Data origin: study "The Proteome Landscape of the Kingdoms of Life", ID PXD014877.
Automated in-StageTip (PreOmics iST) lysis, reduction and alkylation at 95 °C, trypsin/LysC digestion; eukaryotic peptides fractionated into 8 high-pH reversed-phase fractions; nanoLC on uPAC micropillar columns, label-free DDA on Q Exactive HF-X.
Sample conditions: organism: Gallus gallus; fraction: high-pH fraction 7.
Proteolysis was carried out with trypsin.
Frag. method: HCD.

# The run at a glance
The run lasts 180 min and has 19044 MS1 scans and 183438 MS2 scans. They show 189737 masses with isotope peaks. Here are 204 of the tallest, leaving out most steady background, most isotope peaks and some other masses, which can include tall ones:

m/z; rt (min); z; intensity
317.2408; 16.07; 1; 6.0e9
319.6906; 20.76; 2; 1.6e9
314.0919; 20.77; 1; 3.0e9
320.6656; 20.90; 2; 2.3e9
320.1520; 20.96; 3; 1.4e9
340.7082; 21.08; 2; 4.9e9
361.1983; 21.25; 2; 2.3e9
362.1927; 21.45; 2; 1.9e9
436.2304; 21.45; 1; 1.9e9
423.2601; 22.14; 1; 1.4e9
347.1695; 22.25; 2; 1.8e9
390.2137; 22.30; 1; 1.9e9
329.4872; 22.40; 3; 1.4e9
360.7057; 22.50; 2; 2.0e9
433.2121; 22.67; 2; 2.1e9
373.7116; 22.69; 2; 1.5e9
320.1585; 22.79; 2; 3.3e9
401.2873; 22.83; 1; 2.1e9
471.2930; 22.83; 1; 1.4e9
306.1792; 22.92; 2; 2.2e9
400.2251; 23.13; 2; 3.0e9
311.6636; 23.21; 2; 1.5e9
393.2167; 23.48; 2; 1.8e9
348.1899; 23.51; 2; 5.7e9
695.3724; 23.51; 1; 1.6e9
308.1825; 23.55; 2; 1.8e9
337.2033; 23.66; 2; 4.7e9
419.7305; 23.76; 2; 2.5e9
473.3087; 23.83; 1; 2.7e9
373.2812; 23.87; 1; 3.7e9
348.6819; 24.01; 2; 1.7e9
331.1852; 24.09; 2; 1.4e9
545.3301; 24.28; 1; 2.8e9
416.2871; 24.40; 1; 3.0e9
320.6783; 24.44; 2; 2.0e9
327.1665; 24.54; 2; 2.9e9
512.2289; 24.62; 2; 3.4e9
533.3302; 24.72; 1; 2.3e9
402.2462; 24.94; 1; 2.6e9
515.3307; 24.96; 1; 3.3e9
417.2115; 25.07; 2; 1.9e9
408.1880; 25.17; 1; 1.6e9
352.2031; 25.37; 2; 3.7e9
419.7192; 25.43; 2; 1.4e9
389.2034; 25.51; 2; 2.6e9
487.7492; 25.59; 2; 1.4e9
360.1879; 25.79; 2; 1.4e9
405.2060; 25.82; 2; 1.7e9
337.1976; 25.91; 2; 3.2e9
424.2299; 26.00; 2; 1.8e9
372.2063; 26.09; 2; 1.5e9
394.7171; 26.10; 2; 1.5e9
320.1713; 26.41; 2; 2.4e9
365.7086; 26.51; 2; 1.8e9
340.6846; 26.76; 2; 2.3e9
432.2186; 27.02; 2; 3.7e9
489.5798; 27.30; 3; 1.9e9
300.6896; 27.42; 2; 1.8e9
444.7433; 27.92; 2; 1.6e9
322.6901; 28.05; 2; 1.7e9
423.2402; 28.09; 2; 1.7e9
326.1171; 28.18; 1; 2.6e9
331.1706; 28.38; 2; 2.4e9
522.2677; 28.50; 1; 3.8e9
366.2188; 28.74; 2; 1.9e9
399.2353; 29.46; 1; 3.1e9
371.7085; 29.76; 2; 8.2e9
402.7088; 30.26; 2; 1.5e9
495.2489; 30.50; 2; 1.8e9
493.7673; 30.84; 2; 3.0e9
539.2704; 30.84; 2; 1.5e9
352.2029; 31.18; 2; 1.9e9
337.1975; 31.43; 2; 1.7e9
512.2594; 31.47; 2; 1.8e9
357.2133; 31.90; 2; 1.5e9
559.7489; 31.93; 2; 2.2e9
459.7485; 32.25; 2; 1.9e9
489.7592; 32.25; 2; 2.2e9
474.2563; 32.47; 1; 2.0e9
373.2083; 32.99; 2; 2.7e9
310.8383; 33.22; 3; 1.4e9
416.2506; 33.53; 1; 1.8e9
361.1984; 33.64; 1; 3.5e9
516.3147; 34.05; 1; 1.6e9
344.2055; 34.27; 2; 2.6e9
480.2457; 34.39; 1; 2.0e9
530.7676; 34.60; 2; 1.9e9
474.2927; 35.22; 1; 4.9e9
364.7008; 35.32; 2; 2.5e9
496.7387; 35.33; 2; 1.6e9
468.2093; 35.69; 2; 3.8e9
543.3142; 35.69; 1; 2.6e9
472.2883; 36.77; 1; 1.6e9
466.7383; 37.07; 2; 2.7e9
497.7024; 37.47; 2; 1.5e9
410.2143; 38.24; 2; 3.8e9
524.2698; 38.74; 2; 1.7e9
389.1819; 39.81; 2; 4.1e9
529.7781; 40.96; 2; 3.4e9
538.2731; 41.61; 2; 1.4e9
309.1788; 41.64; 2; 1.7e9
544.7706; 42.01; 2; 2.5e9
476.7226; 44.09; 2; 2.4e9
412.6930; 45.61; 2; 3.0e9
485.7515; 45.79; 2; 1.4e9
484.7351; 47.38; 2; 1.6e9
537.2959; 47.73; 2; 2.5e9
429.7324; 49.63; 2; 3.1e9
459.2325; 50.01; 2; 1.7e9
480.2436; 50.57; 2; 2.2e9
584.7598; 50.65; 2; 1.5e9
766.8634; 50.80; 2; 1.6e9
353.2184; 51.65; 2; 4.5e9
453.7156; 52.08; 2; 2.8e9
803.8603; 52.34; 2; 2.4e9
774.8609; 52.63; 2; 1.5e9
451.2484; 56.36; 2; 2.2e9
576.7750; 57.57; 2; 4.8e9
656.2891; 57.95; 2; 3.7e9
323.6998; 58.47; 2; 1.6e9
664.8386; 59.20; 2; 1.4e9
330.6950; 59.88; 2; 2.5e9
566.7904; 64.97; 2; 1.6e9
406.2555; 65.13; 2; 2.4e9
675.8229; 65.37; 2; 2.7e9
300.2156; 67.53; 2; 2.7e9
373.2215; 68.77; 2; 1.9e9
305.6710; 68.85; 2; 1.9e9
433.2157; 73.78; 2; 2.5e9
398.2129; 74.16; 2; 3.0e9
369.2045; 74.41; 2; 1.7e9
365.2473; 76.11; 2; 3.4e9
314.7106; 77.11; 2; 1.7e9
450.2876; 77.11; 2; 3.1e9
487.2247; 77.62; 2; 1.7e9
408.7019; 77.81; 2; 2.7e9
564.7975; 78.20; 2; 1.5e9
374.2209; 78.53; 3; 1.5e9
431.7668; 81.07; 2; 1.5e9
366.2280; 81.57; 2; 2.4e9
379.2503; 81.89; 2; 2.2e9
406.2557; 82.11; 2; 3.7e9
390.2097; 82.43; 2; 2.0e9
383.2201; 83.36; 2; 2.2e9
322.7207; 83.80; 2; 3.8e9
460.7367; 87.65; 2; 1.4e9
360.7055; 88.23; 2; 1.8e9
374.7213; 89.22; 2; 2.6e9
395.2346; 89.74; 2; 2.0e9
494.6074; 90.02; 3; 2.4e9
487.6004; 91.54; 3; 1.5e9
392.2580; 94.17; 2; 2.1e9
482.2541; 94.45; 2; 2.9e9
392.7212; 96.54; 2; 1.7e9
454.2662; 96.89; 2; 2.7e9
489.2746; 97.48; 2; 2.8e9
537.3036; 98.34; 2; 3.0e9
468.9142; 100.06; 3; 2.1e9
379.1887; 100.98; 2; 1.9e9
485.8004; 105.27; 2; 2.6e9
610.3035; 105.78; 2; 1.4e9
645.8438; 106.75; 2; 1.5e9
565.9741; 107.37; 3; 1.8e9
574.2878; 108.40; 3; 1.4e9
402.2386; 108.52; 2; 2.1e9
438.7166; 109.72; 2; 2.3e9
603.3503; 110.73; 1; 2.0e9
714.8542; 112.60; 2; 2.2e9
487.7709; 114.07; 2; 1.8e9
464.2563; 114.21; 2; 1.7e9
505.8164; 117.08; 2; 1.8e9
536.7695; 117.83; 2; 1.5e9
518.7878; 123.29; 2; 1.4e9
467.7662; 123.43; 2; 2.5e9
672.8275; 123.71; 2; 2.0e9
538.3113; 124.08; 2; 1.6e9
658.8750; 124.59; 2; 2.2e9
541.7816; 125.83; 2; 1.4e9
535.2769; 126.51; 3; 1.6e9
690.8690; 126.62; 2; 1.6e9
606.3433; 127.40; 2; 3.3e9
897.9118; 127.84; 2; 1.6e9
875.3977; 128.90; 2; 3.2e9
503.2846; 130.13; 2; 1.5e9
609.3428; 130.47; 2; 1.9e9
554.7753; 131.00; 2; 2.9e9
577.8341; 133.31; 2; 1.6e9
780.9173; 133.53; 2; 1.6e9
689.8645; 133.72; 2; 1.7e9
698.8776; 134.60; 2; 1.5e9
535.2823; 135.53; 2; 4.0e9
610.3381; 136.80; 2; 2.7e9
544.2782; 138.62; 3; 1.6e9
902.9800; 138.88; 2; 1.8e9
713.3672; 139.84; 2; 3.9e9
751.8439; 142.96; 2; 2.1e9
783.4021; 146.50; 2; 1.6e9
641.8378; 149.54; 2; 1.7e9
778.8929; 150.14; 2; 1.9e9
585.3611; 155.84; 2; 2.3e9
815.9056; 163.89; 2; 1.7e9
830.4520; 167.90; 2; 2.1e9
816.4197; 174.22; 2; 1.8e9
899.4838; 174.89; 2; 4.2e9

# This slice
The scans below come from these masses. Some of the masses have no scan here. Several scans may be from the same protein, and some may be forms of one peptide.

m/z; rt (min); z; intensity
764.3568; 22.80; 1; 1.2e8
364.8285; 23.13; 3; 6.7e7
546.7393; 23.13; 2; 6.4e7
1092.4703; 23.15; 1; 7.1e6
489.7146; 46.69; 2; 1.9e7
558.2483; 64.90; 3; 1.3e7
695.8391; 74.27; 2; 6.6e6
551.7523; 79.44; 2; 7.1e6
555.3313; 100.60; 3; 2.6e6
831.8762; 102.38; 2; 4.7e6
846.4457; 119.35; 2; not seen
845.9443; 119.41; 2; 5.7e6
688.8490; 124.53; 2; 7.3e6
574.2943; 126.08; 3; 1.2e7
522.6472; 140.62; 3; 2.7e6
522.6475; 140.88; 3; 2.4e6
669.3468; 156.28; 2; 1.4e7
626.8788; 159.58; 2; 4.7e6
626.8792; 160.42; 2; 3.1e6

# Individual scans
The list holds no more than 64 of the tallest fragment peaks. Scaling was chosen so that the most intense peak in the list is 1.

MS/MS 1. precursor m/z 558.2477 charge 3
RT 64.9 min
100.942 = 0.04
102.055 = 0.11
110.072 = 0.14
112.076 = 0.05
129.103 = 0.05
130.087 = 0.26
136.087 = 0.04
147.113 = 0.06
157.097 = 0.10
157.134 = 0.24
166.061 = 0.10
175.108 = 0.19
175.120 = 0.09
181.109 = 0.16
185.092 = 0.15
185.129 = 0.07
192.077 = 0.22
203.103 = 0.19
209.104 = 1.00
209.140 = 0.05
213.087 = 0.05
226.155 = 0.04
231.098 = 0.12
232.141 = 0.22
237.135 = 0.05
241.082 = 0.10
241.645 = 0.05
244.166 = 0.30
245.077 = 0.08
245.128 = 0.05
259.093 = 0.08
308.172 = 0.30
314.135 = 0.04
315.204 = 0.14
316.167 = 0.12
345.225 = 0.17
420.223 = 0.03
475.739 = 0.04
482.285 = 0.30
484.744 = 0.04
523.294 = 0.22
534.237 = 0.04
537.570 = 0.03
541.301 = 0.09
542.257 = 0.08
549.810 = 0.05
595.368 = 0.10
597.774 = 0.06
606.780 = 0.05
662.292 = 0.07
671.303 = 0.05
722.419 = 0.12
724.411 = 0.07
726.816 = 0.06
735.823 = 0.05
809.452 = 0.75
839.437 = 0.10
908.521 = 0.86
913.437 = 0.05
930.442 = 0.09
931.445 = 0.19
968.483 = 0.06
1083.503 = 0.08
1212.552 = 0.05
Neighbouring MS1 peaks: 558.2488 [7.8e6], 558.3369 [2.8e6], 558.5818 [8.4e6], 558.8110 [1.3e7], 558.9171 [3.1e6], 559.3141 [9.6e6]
Fragment annotation: 175.120 y1 | 232.141 y2 | 345.225 y3 | 482.285 y4 | 241.645 y4²⁺ | 595.368 y5 | 724.411 y6 | 839.437 y7 | 420.223 y7²⁺ | 968.483 y8 | 484.744 y8²⁺ | 1083.503 y9 | 542.257 y9²⁺ | 1212.552 y10 | 606.780 y10²⁺ | 671.303 y11²⁺ | 735.823 y12²⁺ | 203.103 b2 | 475.739 y8-H2O²⁺ | 597.774 y10-H2O²⁺ | 662.292 y11-H2O²⁺ | 726.816 y12-H2O²⁺ | 185.092 b2-H2O | 314.135 b3-H2O | 175.108 a2 | 308.172 internal HIG | 102.055 imm(E) | 110.072 imm(H)
Call: TTEEEDEDEIHIGR - toss-up; TTEEEDEDELHIGR - toss-up

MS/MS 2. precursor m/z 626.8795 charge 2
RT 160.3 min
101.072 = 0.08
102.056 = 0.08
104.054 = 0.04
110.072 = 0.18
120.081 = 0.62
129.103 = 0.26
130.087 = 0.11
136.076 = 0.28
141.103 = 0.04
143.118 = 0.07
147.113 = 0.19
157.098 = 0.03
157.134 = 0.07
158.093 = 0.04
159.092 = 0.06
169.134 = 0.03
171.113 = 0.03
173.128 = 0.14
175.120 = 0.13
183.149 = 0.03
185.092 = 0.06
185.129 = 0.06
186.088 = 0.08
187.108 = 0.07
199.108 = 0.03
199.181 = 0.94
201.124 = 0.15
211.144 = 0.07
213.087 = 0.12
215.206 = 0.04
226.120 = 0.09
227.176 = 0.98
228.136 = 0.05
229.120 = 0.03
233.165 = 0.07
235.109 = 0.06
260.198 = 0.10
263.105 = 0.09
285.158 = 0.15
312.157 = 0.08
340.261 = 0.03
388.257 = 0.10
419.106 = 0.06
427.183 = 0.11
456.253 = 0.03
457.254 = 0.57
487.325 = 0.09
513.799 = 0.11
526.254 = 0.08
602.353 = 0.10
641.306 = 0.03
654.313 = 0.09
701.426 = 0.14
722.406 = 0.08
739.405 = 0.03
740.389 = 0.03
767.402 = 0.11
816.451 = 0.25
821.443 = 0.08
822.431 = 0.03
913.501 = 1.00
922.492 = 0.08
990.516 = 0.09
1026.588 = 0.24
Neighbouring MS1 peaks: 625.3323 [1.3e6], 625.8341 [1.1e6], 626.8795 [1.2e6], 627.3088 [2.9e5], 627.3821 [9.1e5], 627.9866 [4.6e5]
Fragment annotation: 147.113 y1 | 260.198 y2 | 388.257 y3 | 487.325 y4 | 602.353 y5 | 701.426 y6 | 816.451 y7 | 913.501 y8 | 457.254 y8²⁺ | 1026.588 y9 | 513.799 y9²⁺ | 227.176 b2 | 340.261 b3 | 129.103 y1-H2O | 130.087 y1-NH3 | 199.181 a2 | 183.149 internal LP-CO | 185.092 internal PN(deam)-CO | 211.144 internal LP | 213.087 internal PN(deam) | 228.136 internal VQ | 312.157 internal PN(deam)V | 427.183 internal PN(deam)VD | 526.254 internal PN(deam)VDV | 654.313 internal PN(deam)VDVQ | 101.072 imm(Q)
Call: LILPN(deam)VDVQLK - near certain

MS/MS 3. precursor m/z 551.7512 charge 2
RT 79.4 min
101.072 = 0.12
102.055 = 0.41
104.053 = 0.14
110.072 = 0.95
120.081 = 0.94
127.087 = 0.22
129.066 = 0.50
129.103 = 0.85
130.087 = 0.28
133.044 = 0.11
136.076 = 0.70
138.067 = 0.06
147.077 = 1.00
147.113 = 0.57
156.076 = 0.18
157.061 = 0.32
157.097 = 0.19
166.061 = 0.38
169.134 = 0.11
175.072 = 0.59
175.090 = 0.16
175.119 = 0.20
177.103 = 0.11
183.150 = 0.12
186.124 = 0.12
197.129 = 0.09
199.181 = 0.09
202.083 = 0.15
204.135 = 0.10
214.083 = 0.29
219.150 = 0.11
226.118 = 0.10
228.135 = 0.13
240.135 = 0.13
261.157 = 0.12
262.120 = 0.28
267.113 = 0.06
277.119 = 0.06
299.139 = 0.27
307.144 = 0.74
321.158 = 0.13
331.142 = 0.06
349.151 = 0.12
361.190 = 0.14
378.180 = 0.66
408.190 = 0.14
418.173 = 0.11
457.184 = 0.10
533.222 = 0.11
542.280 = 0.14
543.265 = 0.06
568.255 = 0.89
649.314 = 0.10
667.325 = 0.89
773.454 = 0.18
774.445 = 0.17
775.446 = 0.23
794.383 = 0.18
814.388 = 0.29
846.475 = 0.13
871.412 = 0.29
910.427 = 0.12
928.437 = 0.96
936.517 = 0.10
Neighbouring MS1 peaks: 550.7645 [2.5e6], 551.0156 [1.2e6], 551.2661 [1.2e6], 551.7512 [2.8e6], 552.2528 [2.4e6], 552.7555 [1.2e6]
Fragment annotation: 147.113 y1 | 307.144 y2 | 378.180 y3 | 568.255 y4 | 667.325 y5 | 814.388 y6 | 871.412 y7 | 928.437 y8 | 175.072 b2 | 129.103 y1-H2O | 130.087 y1-NH3 | 157.061 b2-H2O | 214.083 b3-H2O | 418.173 b5-H2O | 147.077 a2 | 202.083 internal SGG | 262.120 internal W(kyn)A | 349.151 internal SGGF | 361.190 internal VW(kyn)A | 120.081 imm(F) | 133.044 imm(C(cam))
Call: SSGGFVW(kyn)AC(cam)K - very likely

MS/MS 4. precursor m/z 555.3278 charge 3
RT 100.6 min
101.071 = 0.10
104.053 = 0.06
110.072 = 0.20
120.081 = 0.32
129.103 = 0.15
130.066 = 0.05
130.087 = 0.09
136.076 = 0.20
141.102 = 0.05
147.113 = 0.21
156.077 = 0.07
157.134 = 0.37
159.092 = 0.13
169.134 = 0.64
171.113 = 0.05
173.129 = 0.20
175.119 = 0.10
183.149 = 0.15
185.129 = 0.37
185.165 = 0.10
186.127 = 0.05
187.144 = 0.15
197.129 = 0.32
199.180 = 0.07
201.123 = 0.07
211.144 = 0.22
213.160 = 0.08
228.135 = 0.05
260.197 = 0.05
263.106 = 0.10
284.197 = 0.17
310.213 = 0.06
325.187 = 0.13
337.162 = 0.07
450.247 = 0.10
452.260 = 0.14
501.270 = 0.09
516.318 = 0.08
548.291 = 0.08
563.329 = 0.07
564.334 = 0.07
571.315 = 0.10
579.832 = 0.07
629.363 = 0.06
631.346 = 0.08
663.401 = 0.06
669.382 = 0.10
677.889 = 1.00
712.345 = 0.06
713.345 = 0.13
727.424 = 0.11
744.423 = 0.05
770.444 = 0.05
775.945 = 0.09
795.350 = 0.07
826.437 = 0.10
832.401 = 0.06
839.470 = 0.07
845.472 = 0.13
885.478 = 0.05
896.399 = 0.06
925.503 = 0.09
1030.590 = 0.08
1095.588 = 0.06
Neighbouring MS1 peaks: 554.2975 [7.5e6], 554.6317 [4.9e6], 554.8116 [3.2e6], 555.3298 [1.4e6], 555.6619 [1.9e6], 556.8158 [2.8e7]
Fragment annotation: 147.113 y1 | 260.197 y2 | 516.318 y4 | 631.346 y5 | 744.423 y6 | 845.472 y7 | 1030.590 y8 | 579.832 y9²⁺ | 629.363 y10²⁺ | 677.889 y11²⁺ | 452.260 y11³⁺ | 727.424 y12²⁺ | 775.945 y13²⁺ | 211.144 b2 | 310.213 b3 | 129.103 y1-H2O | 130.087 y1-NH3 | 571.315 y9-NH3²⁺ | 669.382 y11-NH3²⁺ | 183.149 a2 | 325.187 internal PVQ | 101.071 imm(Q)
Call: IPVPVQK(cam)TIDQQIK - very likely

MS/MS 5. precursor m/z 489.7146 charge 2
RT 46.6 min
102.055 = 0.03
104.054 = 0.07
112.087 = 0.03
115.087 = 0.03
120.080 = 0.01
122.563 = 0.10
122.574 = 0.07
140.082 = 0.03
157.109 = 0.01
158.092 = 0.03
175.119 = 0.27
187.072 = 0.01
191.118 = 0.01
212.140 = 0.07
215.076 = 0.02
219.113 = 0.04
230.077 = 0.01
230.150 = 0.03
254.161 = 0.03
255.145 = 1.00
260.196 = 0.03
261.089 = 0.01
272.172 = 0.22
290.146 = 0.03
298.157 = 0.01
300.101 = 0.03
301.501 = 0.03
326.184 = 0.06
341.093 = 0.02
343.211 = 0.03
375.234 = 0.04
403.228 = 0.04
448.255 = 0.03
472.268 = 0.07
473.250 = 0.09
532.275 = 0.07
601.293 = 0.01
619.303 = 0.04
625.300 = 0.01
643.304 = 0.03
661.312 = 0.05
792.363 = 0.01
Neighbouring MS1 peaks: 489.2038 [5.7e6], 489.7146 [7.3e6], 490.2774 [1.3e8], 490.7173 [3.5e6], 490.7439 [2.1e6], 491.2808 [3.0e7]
Fragment annotation: 175.119 y1 | 290.146 y2 | 403.228 y3 | 532.275 y4 | 661.312 y5 | 792.363 y6 | 187.072 b2 | 157.109 y1-H2O | 158.092 y1-NH3 | 643.304 y5-H2O | 300.101 b3-H2O | 102.055 a1 | 104.054 imm(M) | 112.087 imm(R-NH3)
Call: EGMEEIDR - near certain

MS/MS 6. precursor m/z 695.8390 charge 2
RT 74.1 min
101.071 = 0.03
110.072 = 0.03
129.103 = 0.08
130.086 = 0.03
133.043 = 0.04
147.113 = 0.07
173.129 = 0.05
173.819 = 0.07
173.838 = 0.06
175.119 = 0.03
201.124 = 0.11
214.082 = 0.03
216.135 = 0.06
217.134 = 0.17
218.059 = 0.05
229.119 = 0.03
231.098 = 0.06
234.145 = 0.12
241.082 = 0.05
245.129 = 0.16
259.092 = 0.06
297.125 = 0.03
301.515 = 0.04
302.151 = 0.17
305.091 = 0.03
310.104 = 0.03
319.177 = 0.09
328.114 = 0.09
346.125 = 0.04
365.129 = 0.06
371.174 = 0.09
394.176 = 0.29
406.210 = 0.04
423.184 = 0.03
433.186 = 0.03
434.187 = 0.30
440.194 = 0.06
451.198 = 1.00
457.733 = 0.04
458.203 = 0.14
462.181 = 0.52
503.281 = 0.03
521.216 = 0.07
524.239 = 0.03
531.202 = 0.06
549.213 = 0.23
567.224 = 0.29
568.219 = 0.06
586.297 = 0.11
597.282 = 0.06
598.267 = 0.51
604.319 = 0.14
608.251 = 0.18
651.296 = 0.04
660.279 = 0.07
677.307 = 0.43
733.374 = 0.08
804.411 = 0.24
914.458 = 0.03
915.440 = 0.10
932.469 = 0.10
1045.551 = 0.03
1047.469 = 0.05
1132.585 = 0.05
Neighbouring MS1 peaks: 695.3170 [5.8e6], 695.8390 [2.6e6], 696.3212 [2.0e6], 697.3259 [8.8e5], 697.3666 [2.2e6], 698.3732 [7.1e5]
Fragment annotation: 147.113 y1 | 503.281 y4 | 733.374 y6 | 804.411 y7 | 932.469 y8 | 1045.551 y9 | 1132.585 y10 | 259.092 b2 | 346.125 b3 | 129.103 y1-H2O | 130.086 y1-NH3 | 914.458 y8-H2O | 915.440 y8-NH3 | 457.733 y8-H2O²⁺ | 241.082 b2-H2O | 328.114 b3-H2O | 231.098 a2 | 101.071 imm(Q)
Call: EESLQAETDQLK - near certain

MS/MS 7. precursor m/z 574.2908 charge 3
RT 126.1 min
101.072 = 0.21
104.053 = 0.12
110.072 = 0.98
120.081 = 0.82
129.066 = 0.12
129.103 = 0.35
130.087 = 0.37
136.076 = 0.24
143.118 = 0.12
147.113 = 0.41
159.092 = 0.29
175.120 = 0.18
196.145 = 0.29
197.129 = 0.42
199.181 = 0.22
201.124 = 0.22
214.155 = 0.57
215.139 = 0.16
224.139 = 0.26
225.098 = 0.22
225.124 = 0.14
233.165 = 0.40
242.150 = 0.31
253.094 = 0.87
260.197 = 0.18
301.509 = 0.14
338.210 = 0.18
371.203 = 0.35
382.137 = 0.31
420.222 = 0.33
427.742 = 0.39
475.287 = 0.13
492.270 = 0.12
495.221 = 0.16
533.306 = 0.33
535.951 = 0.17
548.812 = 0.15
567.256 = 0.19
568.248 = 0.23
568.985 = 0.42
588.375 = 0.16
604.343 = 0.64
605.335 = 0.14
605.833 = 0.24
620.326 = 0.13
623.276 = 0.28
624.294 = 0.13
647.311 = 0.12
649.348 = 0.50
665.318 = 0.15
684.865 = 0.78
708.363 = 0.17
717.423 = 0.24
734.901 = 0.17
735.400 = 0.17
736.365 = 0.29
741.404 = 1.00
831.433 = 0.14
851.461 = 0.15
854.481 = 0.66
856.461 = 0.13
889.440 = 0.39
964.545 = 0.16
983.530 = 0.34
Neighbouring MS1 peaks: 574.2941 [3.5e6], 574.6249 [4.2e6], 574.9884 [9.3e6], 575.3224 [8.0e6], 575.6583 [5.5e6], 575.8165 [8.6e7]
Fragment annotation: 147.113 y1 | 260.197 y2 | 475.287 y4 | 588.375 y5 | 717.423 y6 | 854.481 y7 | 427.742 y7²⁺ | 734.901 y12²⁺ | 535.951 y13³⁺ | 253.094 b2 | 382.137 b3 | 495.221 b4 | 623.276 b5 | 736.365 b6 | 567.256 b9²⁺ | 129.103 y1-H2O | 130.087 y1-NH3 | 665.318 b11-H2O²⁺ | 225.098 a2 | 101.072 imm(Q) | 104.053 imm(M) | 110.072 imm(H) | 735.400 y12²⁺ isotope
Call: DHEIQLMHEITNLK - very likely

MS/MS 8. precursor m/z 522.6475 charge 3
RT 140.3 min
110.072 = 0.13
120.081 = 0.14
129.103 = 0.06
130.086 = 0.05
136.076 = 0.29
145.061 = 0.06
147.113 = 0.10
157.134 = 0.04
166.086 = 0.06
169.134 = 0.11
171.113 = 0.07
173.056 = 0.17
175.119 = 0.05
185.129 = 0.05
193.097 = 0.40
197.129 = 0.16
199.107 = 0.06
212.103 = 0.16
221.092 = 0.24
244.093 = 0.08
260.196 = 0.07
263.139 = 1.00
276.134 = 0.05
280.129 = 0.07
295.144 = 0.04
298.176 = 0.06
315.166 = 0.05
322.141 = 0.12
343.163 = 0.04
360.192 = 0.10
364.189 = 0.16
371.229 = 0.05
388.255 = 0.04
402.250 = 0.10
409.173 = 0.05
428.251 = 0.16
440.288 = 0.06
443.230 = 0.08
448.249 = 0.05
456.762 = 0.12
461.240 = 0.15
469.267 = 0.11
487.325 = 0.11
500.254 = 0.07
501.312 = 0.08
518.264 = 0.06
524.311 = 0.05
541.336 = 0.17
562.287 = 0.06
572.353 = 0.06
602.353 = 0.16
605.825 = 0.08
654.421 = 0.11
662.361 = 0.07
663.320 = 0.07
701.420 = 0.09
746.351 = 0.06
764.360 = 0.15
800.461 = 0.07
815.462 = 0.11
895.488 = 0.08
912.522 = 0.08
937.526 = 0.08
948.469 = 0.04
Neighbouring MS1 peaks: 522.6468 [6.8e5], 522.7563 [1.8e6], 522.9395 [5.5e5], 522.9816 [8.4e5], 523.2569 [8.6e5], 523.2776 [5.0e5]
Fragment annotation: 147.113 y1 | 260.196 y2 | 388.255 y3 | 487.325 y4 | 602.353 y5 | 701.420 y6 | 815.462 y7 | 912.522 y8 | 456.762 y8²⁺ | 315.166 b2 | 428.251 b3 | 541.336 b4 | 654.421 b5 | 129.103 y1-H2O | 130.086 y1-NH3 | 371.229 y3-NH3 | 895.488 y8-NH3 | 448.249 y8-NH3²⁺ | 524.311 b4-NH3 | 343.163 internal DVQ
Call: EK(cam)LILPNVDVQLK - long shot; (cam)-EKLILPNVDVQLK - long shot

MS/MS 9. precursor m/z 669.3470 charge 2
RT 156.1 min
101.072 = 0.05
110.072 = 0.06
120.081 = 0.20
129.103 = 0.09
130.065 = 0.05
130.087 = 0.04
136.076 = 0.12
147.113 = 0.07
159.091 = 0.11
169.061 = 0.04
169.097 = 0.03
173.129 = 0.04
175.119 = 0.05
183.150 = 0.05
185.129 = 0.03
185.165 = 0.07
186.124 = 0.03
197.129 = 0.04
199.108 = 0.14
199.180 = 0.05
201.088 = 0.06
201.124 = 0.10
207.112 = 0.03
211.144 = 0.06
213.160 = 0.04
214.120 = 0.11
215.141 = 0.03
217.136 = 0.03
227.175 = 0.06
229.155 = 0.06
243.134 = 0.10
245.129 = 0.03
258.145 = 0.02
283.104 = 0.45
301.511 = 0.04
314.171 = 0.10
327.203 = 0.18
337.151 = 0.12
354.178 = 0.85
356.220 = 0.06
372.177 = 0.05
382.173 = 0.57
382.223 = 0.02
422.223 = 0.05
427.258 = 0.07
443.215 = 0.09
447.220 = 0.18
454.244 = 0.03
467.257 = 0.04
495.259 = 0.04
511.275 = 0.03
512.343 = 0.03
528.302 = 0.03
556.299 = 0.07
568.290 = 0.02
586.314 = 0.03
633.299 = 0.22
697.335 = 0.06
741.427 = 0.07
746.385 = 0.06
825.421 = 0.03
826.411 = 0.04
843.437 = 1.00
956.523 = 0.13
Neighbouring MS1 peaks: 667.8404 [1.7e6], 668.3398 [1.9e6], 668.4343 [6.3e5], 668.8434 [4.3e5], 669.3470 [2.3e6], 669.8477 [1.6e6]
Fragment annotation: 147.113 y1 | 447.220 y4 | 633.299 y5 | 746.385 y6 | 843.437 y7 | 422.223 y7²⁺ | 956.523 y8 | 528.302 y9²⁺ | 169.061 b2 | 283.104 b3 | 382.173 b4 | 495.259 b5 | 129.103 y1-H2O | 130.087 y1-NH3 | 258.145 y2-H2O | 825.421 y7-H2O | 826.411 y7-NH3 | 354.178 a4 | 183.150 internal LP-CO | 185.165 internal VL-CO | 186.124 internal NV-CO | 211.144 internal LP | 213.160 internal VL | 214.120 internal NV | 327.203 internal NVL | 454.244 internal PLWG | 568.290 internal PLWGN | 697.335 internal PLWGNE | 101.072 imm(Q) | 159.091 imm(W)
Call: (pyro)-QGNVLPLWGNEK - near certain

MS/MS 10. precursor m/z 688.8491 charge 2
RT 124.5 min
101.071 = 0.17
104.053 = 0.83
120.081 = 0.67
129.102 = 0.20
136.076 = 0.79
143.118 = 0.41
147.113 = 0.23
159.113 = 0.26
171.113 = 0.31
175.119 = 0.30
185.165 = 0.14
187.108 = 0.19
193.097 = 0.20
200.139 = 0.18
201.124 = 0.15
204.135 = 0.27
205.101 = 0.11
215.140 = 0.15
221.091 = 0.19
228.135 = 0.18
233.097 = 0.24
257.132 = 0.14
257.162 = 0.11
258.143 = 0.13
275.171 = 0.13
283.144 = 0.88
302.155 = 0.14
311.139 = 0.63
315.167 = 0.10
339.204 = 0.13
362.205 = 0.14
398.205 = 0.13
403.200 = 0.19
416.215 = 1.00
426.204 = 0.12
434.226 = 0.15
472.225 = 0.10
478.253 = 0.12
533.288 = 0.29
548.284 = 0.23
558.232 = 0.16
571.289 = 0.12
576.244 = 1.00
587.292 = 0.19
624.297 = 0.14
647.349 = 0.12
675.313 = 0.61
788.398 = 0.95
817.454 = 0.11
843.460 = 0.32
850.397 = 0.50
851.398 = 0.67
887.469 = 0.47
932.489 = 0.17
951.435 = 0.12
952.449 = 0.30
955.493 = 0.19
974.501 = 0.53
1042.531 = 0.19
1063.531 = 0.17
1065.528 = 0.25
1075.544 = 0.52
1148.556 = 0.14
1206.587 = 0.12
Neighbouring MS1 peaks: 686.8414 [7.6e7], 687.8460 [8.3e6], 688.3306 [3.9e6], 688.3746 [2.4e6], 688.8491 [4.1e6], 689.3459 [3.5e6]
Fragment annotation: 147.113 y1 | 204.135 y2 | 416.215 y4 | 576.244 y5 | 675.313 y6 | 788.398 y7 | 887.469 y8 | 974.501 y9 | 1075.544 y10 | 1206.587 y11 | 171.113 b2 | 302.155 b3 | 403.200 b4 | 129.102 y1-H2O | 187.108 y2-NH3 | 398.205 y4-H2O | 558.232 y5-H2O | 472.225 b5-H2O | 571.289 b6-H2O | 143.118 a2 | 205.101 internal MT-CO | 233.097 internal MT | 104.053 imm(M)
Call: GLMTSVLVC(cam)PDGK - near certain

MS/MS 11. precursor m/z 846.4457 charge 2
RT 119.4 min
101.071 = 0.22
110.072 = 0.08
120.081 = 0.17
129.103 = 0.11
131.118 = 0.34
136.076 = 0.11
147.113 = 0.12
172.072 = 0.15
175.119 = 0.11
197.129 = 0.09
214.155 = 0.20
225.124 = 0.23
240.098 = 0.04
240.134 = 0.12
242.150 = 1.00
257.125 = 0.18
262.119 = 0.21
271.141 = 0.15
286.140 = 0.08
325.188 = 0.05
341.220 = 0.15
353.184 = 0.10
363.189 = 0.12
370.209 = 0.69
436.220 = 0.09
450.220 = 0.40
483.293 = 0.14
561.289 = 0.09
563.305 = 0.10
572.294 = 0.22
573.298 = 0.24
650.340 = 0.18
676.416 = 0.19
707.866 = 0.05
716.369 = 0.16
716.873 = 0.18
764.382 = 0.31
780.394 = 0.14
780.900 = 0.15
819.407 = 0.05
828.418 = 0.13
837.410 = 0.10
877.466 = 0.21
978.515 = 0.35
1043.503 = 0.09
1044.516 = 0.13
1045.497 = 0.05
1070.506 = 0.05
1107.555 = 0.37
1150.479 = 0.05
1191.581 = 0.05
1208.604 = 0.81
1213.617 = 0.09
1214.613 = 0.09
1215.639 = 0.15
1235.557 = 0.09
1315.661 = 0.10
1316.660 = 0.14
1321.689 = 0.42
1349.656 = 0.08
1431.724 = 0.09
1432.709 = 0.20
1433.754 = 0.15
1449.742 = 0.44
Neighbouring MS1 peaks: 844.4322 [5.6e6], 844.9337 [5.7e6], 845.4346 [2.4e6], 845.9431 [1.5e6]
Fragment annotation: 147.113 y1 | 363.189 y3 | 450.220 y4 | 563.305 y5 | 650.340 y6 | 764.382 y7 | 877.466 y8 | 978.515 y9 | 1107.555 y10 | 1208.604 y11 | 1321.689 y12 | 1449.742 y13 | 242.150 b2 | 370.209 b3 | 483.293 b4 | 129.103 y1-H2O | 1191.581 y11-NH3 | 1431.724 y13-H2O | 1432.709 y13-NH3 | 716.369 y13-H2O²⁺ | 780.394 y14-H2O²⁺ | 780.900 y14-NH3²⁺ | 225.124 b2-NH3 | 353.184 b3-NH3 | 214.155 a2 | 257.125 internal QQ | 101.071 imm(Q) | 716.873 y13-H2O²⁺ isotope
Call: IQQLTETLNSISSEK picked at isotope +1 - near certain

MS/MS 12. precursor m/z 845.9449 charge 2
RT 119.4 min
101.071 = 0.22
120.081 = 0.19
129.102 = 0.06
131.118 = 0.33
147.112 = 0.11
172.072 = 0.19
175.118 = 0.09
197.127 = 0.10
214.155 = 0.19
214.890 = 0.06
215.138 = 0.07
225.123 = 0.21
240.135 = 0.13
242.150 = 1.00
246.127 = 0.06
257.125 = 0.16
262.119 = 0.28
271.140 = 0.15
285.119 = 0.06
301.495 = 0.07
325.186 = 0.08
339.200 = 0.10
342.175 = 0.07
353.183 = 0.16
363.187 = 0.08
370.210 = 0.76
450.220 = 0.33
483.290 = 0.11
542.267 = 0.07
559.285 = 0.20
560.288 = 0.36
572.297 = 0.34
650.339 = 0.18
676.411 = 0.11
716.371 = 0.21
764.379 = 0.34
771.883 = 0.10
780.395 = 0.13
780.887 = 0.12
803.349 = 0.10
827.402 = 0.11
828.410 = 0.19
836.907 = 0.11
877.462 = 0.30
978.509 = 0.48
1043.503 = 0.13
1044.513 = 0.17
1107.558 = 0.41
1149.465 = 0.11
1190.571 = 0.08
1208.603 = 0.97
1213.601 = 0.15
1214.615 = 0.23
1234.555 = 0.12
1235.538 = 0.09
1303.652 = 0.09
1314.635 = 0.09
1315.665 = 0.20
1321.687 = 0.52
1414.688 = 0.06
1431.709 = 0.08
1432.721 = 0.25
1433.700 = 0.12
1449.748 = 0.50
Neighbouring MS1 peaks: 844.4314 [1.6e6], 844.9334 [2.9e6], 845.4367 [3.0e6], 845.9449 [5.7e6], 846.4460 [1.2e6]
Fragment annotation: 147.112 y1 | 363.187 y3 | 450.220 y4 | 650.339 y6 | 764.379 y7 | 877.462 y8 | 978.509 y9 | 1107.558 y10 | 1208.603 y11 | 1321.687 y12 | 1449.748 y13 | 242.150 b2 | 370.210 b3 | 483.290 b4 | 129.102 y1-H2O | 1432.721 y13-NH3 | 716.371 y13-H2O²⁺ | 780.395 y14-H2O²⁺ | 780.887 y14-NH3²⁺ | 225.123 b2-NH3 | 353.183 b3-NH3 | 214.155 a2 | 197.127 internal LT-H2O | 215.138 internal LT | 257.125 internal QQ | 101.071 imm(Q)
Call: IQQLTETLNSISSEK - near certain

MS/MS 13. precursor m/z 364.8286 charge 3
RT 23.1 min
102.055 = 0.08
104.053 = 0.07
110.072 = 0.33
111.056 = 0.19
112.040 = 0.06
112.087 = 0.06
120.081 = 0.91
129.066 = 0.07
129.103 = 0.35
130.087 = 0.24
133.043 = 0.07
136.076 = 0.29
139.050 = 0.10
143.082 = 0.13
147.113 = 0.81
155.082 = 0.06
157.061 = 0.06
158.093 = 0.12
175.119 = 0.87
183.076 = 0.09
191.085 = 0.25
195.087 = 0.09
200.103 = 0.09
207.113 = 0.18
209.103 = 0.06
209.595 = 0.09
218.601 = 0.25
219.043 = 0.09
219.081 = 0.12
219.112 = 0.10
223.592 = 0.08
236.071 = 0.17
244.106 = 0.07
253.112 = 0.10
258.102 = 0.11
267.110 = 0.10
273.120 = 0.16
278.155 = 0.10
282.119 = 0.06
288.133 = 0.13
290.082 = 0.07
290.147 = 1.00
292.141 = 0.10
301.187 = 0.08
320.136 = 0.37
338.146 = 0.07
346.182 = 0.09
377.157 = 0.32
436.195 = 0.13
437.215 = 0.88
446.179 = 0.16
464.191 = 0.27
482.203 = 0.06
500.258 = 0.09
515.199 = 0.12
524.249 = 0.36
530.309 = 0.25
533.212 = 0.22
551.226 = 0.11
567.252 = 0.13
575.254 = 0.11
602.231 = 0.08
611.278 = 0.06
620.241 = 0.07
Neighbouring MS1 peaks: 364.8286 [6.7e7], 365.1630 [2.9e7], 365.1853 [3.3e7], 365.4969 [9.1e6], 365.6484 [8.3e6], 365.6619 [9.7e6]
Fragment annotation: 175.119 y1 | 290.147 y2 | 437.215 y3 | 219.112 y3²⁺ | 524.249 y4 | 611.278 y5 | 338.146 b3 | 482.203 b5 | 158.093 y1-NH3 | 273.120 y2-NH3 | 183.076 b2-H2O | 320.136 b3-H2O | 377.157 b4-H2O | 464.191 b5-H2O | 551.226 b6-H2O | 102.055 a1 | 195.087 internal HG | 209.103 internal AH | 282.119 internal HGS | 110.072 imm(H) | 112.087 imm(R-NH3) | 120.081 imm(F)
Call: EAHGSSSFDR - near certain

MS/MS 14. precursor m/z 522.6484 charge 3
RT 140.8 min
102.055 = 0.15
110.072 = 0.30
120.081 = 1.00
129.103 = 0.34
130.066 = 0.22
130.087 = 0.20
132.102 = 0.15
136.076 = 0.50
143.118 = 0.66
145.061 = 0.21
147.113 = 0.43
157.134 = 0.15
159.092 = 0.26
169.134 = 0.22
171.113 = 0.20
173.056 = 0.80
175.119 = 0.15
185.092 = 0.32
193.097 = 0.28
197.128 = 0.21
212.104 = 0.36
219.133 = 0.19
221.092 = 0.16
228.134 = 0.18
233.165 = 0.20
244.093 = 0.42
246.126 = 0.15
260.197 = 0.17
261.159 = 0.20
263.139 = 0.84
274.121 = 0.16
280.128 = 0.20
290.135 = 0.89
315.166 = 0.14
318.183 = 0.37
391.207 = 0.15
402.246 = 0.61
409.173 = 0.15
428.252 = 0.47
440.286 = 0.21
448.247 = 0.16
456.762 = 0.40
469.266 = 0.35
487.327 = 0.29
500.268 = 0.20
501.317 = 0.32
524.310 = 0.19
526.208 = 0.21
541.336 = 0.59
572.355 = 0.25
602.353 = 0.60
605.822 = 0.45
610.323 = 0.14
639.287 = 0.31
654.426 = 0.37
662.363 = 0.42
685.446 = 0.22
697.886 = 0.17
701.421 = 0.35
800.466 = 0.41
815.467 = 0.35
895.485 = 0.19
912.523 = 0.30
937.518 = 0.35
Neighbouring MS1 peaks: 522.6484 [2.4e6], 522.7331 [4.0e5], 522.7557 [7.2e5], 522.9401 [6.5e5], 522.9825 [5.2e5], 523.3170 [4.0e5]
Fragment annotation: 147.113 y1 | 260.197 y2 | 487.327 y4 | 602.353 y5 | 701.421 y6 | 815.467 y7 | 912.523 y8 | 456.762 y8²⁺ | 315.166 b2 | 428.252 b3 | 541.336 b4 | 654.426 b5 | 129.103 y1-H2O | 130.087 y1-NH3 | 895.485 y8-NH3 | 448.247 y8-NH3²⁺ | 524.310 b4-NH3 | 102.055 imm(E)
Call: (cam)-EKLILPNVDVQLK - toss-up; EK(cam)LILPNVDVQLK - long shot

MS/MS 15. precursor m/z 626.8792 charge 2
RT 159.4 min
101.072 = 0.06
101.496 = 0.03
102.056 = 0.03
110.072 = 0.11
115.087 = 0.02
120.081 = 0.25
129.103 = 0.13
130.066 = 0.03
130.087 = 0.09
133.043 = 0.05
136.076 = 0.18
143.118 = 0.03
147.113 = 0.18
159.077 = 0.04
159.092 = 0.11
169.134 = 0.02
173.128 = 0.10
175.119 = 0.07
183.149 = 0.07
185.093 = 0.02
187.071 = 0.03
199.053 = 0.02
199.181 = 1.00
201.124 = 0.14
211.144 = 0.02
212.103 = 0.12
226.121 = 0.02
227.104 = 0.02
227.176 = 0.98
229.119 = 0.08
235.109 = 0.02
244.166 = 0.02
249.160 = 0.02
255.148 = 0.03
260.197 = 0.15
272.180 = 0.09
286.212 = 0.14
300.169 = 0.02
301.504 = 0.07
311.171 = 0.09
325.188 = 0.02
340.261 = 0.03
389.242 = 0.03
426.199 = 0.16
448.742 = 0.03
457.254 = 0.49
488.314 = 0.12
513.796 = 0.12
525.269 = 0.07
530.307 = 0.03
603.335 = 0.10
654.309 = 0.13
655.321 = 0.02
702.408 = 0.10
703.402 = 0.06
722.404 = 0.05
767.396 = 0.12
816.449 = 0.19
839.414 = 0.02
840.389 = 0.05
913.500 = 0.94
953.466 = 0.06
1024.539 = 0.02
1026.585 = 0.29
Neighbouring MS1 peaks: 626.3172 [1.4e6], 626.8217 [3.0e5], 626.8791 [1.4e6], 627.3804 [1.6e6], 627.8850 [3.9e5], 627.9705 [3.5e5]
Same precursor as scan 2. A modification may sit on another residue here, which would move the fragments between the two sites. The peaks in common include that scan's b3, y1, y2, y7, y8, y8²⁺, y9 and y9²⁺.
Fragment annotation: 147.113 y1 | 260.197 y2 | 389.242 y3 | 488.314 y4 | 603.335 y5 | 702.408 y6 | 816.449 y7 | 913.500 y8 | 457.254 y8²⁺ | 1026.585 y9 | 513.796 y9²⁺ | 227.176 b2 | 340.261 b3 | 129.103 y1-H2O | 130.087 y1-NH3 | 448.742 y8-NH3²⁺ | 199.181 a2 | 183.149 internal LP-CO | 201.124 internal VQ(deam)-CO | 211.144 internal LP | 212.103 internal PN | 229.119 internal VQ(deam) | 311.171 internal PNV | 325.188 internal LPN | 426.199 internal PNVD | 525.269 internal PNVDV | 654.309 internal PNVDVQ(deam)
Call: LILPNVDVQ(deam)LK - near certain

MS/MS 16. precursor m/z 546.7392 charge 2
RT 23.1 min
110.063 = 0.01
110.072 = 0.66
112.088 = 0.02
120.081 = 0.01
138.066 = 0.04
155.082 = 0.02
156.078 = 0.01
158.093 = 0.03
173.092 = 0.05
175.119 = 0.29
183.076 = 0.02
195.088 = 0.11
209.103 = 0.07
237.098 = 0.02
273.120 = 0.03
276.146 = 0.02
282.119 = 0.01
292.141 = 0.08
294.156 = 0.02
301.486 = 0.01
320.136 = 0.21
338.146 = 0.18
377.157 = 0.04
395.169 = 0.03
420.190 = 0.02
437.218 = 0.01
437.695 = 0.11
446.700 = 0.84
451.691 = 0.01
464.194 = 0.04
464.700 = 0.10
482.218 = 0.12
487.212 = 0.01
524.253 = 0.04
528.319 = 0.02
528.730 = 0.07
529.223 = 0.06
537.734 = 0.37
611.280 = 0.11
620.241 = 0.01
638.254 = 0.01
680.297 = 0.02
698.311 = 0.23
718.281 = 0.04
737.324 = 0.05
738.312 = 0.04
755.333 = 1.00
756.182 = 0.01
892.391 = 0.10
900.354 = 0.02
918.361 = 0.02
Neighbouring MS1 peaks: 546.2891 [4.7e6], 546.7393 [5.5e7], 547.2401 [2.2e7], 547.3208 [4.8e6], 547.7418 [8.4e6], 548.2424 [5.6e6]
Same neutral mass as scan 13, at another charge and at about the same time. Recurring here: that scan's b3, y1, y3, y4 and y5.
Fragment annotation: 175.119 y1 | 437.218 y3 | 524.253 y4 | 611.280 y5 | 698.311 y6 | 755.333 y7 | 892.391 y8 | 446.700 y8²⁺ | 482.218 y9²⁺ | 338.146 b3 | 395.169 b4 | 918.361 b9 | 158.093 y1-NH3 | 273.120 y2-NH3 | 420.190 y3-NH3 | 680.297 y6-H2O | 737.324 y7-H2O | 738.312 y7-NH3 | 437.695 y8-H2O²⁺ | 183.076 b2-H2O | 320.136 b3-H2O | 377.157 b4-H2O | 464.194 b5-H2O | 638.254 b7-H2O | 900.354 b9-H2O | 173.092 a2 | 537.734 precursor-H2O²⁺ | 195.088 internal HG | 209.103 internal AH | 282.119 internal HGS | 110.072 imm(H) | 112.088 imm(R-NH3) | 120.081 imm(F)
Call: EAHGSSSFDR - near certain

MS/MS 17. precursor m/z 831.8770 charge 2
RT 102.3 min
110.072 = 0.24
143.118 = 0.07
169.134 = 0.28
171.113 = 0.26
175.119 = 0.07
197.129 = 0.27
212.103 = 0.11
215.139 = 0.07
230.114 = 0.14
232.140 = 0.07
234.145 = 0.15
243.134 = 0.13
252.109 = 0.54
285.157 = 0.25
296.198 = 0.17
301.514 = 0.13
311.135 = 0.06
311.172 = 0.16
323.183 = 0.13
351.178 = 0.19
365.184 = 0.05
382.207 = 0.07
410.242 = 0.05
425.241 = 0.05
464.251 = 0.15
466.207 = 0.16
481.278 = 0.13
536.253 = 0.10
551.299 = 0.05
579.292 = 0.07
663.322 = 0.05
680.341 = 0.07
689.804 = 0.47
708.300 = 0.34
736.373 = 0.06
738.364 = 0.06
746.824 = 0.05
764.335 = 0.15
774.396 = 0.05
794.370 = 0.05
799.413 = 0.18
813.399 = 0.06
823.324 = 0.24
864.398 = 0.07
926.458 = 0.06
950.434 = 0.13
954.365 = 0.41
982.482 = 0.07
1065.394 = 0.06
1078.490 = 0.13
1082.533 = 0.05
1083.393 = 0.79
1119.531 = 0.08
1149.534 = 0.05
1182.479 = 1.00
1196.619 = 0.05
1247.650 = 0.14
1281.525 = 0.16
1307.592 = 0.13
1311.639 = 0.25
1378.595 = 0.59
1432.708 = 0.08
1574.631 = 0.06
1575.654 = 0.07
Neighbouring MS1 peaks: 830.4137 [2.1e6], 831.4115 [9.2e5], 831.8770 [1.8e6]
Fragment annotation: 175.119 y1 | 536.253 y4 | 708.300 y6 | 823.324 y7 | 954.365 y8 | 1182.479 y10 | 1378.595 y12 | 689.804 y12²⁺ | 746.824 y13²⁺ | 171.113 b2 | 285.157 b3 | 382.207 b4 | 481.278 b5 | 1065.394 y9-H2O | 365.184 b4-NH3 | 464.251 b5-NH3 | 143.118 a2 | 169.134 internal PV-CO | 197.129 internal PV | 212.103 internal NP | 296.198 internal PVV | 311.172 internal NPV | 410.242 internal NPVV | 425.241 internal PVVE
Call: VANPVVEMDGDEMTR - near certain
Another precursor seems to contribute: GGHVDLTMLGAM(ox)QVSK [z=2] - 234.145 y2 | 252.109 b3 | 351.178 b4 | 466.207 b5 | 579.292 b6 | 680.341 b7

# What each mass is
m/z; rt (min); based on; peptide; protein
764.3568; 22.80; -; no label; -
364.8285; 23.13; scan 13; EAHGSSSFDR; PRPF38B
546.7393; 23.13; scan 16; EAHGSSSFDR; PRPF38B
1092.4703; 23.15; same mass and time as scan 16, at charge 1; EAHGSSSFDR; PRPF38B
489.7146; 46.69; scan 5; EGMEEIDR; PRPF38B
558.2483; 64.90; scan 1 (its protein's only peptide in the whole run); TTEEEDEDEIHIGR (I or L uncertain); LRP8 (rests on one peptide)
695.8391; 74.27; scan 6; EESLQAETDQLK; CENPE
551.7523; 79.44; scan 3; SSGGFVW(kyn)AC(cam)K; Isocitrate dehydrogenase [NADP] (Q5ZL82)
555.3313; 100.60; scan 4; IPVPVQK(cam)TIDQQIK; PRPF38B
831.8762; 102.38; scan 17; VANPVVEMDGDEMTR; Isocitrate dehydrogenase [NADP] (Q5ZL82)
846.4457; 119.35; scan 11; IQQLTETLNSISSEK picked at isotope +1; CENPE
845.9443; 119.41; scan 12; IQQLTETLNSISSEK; CENPE
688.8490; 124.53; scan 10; GLMTSVLVC(cam)PDGK; Isocitrate dehydrogenase [NADP] (Q5ZL82) (or a close relative)
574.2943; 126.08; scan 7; DHEIQLMHEITNLK; CENPE
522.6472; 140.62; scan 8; EK(cam)LILPNVDVQLK (only a guess); Isocitrate dehydrogenase [NADP] (Q5ZL82), if the peptide is right
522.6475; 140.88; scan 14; (cam)-EKLILPNVDVQLK (only a guess); Isocitrate dehydrogenase [NADP] (Q5ZL82), if the peptide is right
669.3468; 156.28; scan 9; (pyro)-QGNVLPLWGNEK; PRPF38B
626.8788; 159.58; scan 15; LILPNVDVQ(deam)LK; Isocitrate dehydrogenase [NADP] (Q5ZL82)
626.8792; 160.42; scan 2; LILPN(deam)VDVQLK; Isocitrate dehydrogenase [NADP] (Q5ZL82)

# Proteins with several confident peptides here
- Scans 2, 3, 10, 15 and 17: 4 peptides of Isocitrate dehydrogenase [NADP] (RCJMB04_7e11, Q5ZL82). These scans cover residues 46-60, 70-80, 300-309 and 328-340 of its 452 residues. 1 of the peptides could also come from a close relative. Scans 8 and 14 may belong here too.
- Scans 4, 5, 9, 13 and 16: 4 peptides of Pre-mRNA-splicing factor 38B (PRPF38B, E1BVP9). These scans cover residues 46-57, 224-237, 249-256 and 287-296 of its 549 residues.
- Scans 6, 7, 11 and 12: 3 peptides of Centromere-associated protein E (CENPE, A0A8V0Z615). These scans cover residues 568-581, 981-992 and 1516-1530 of its 2228 residues.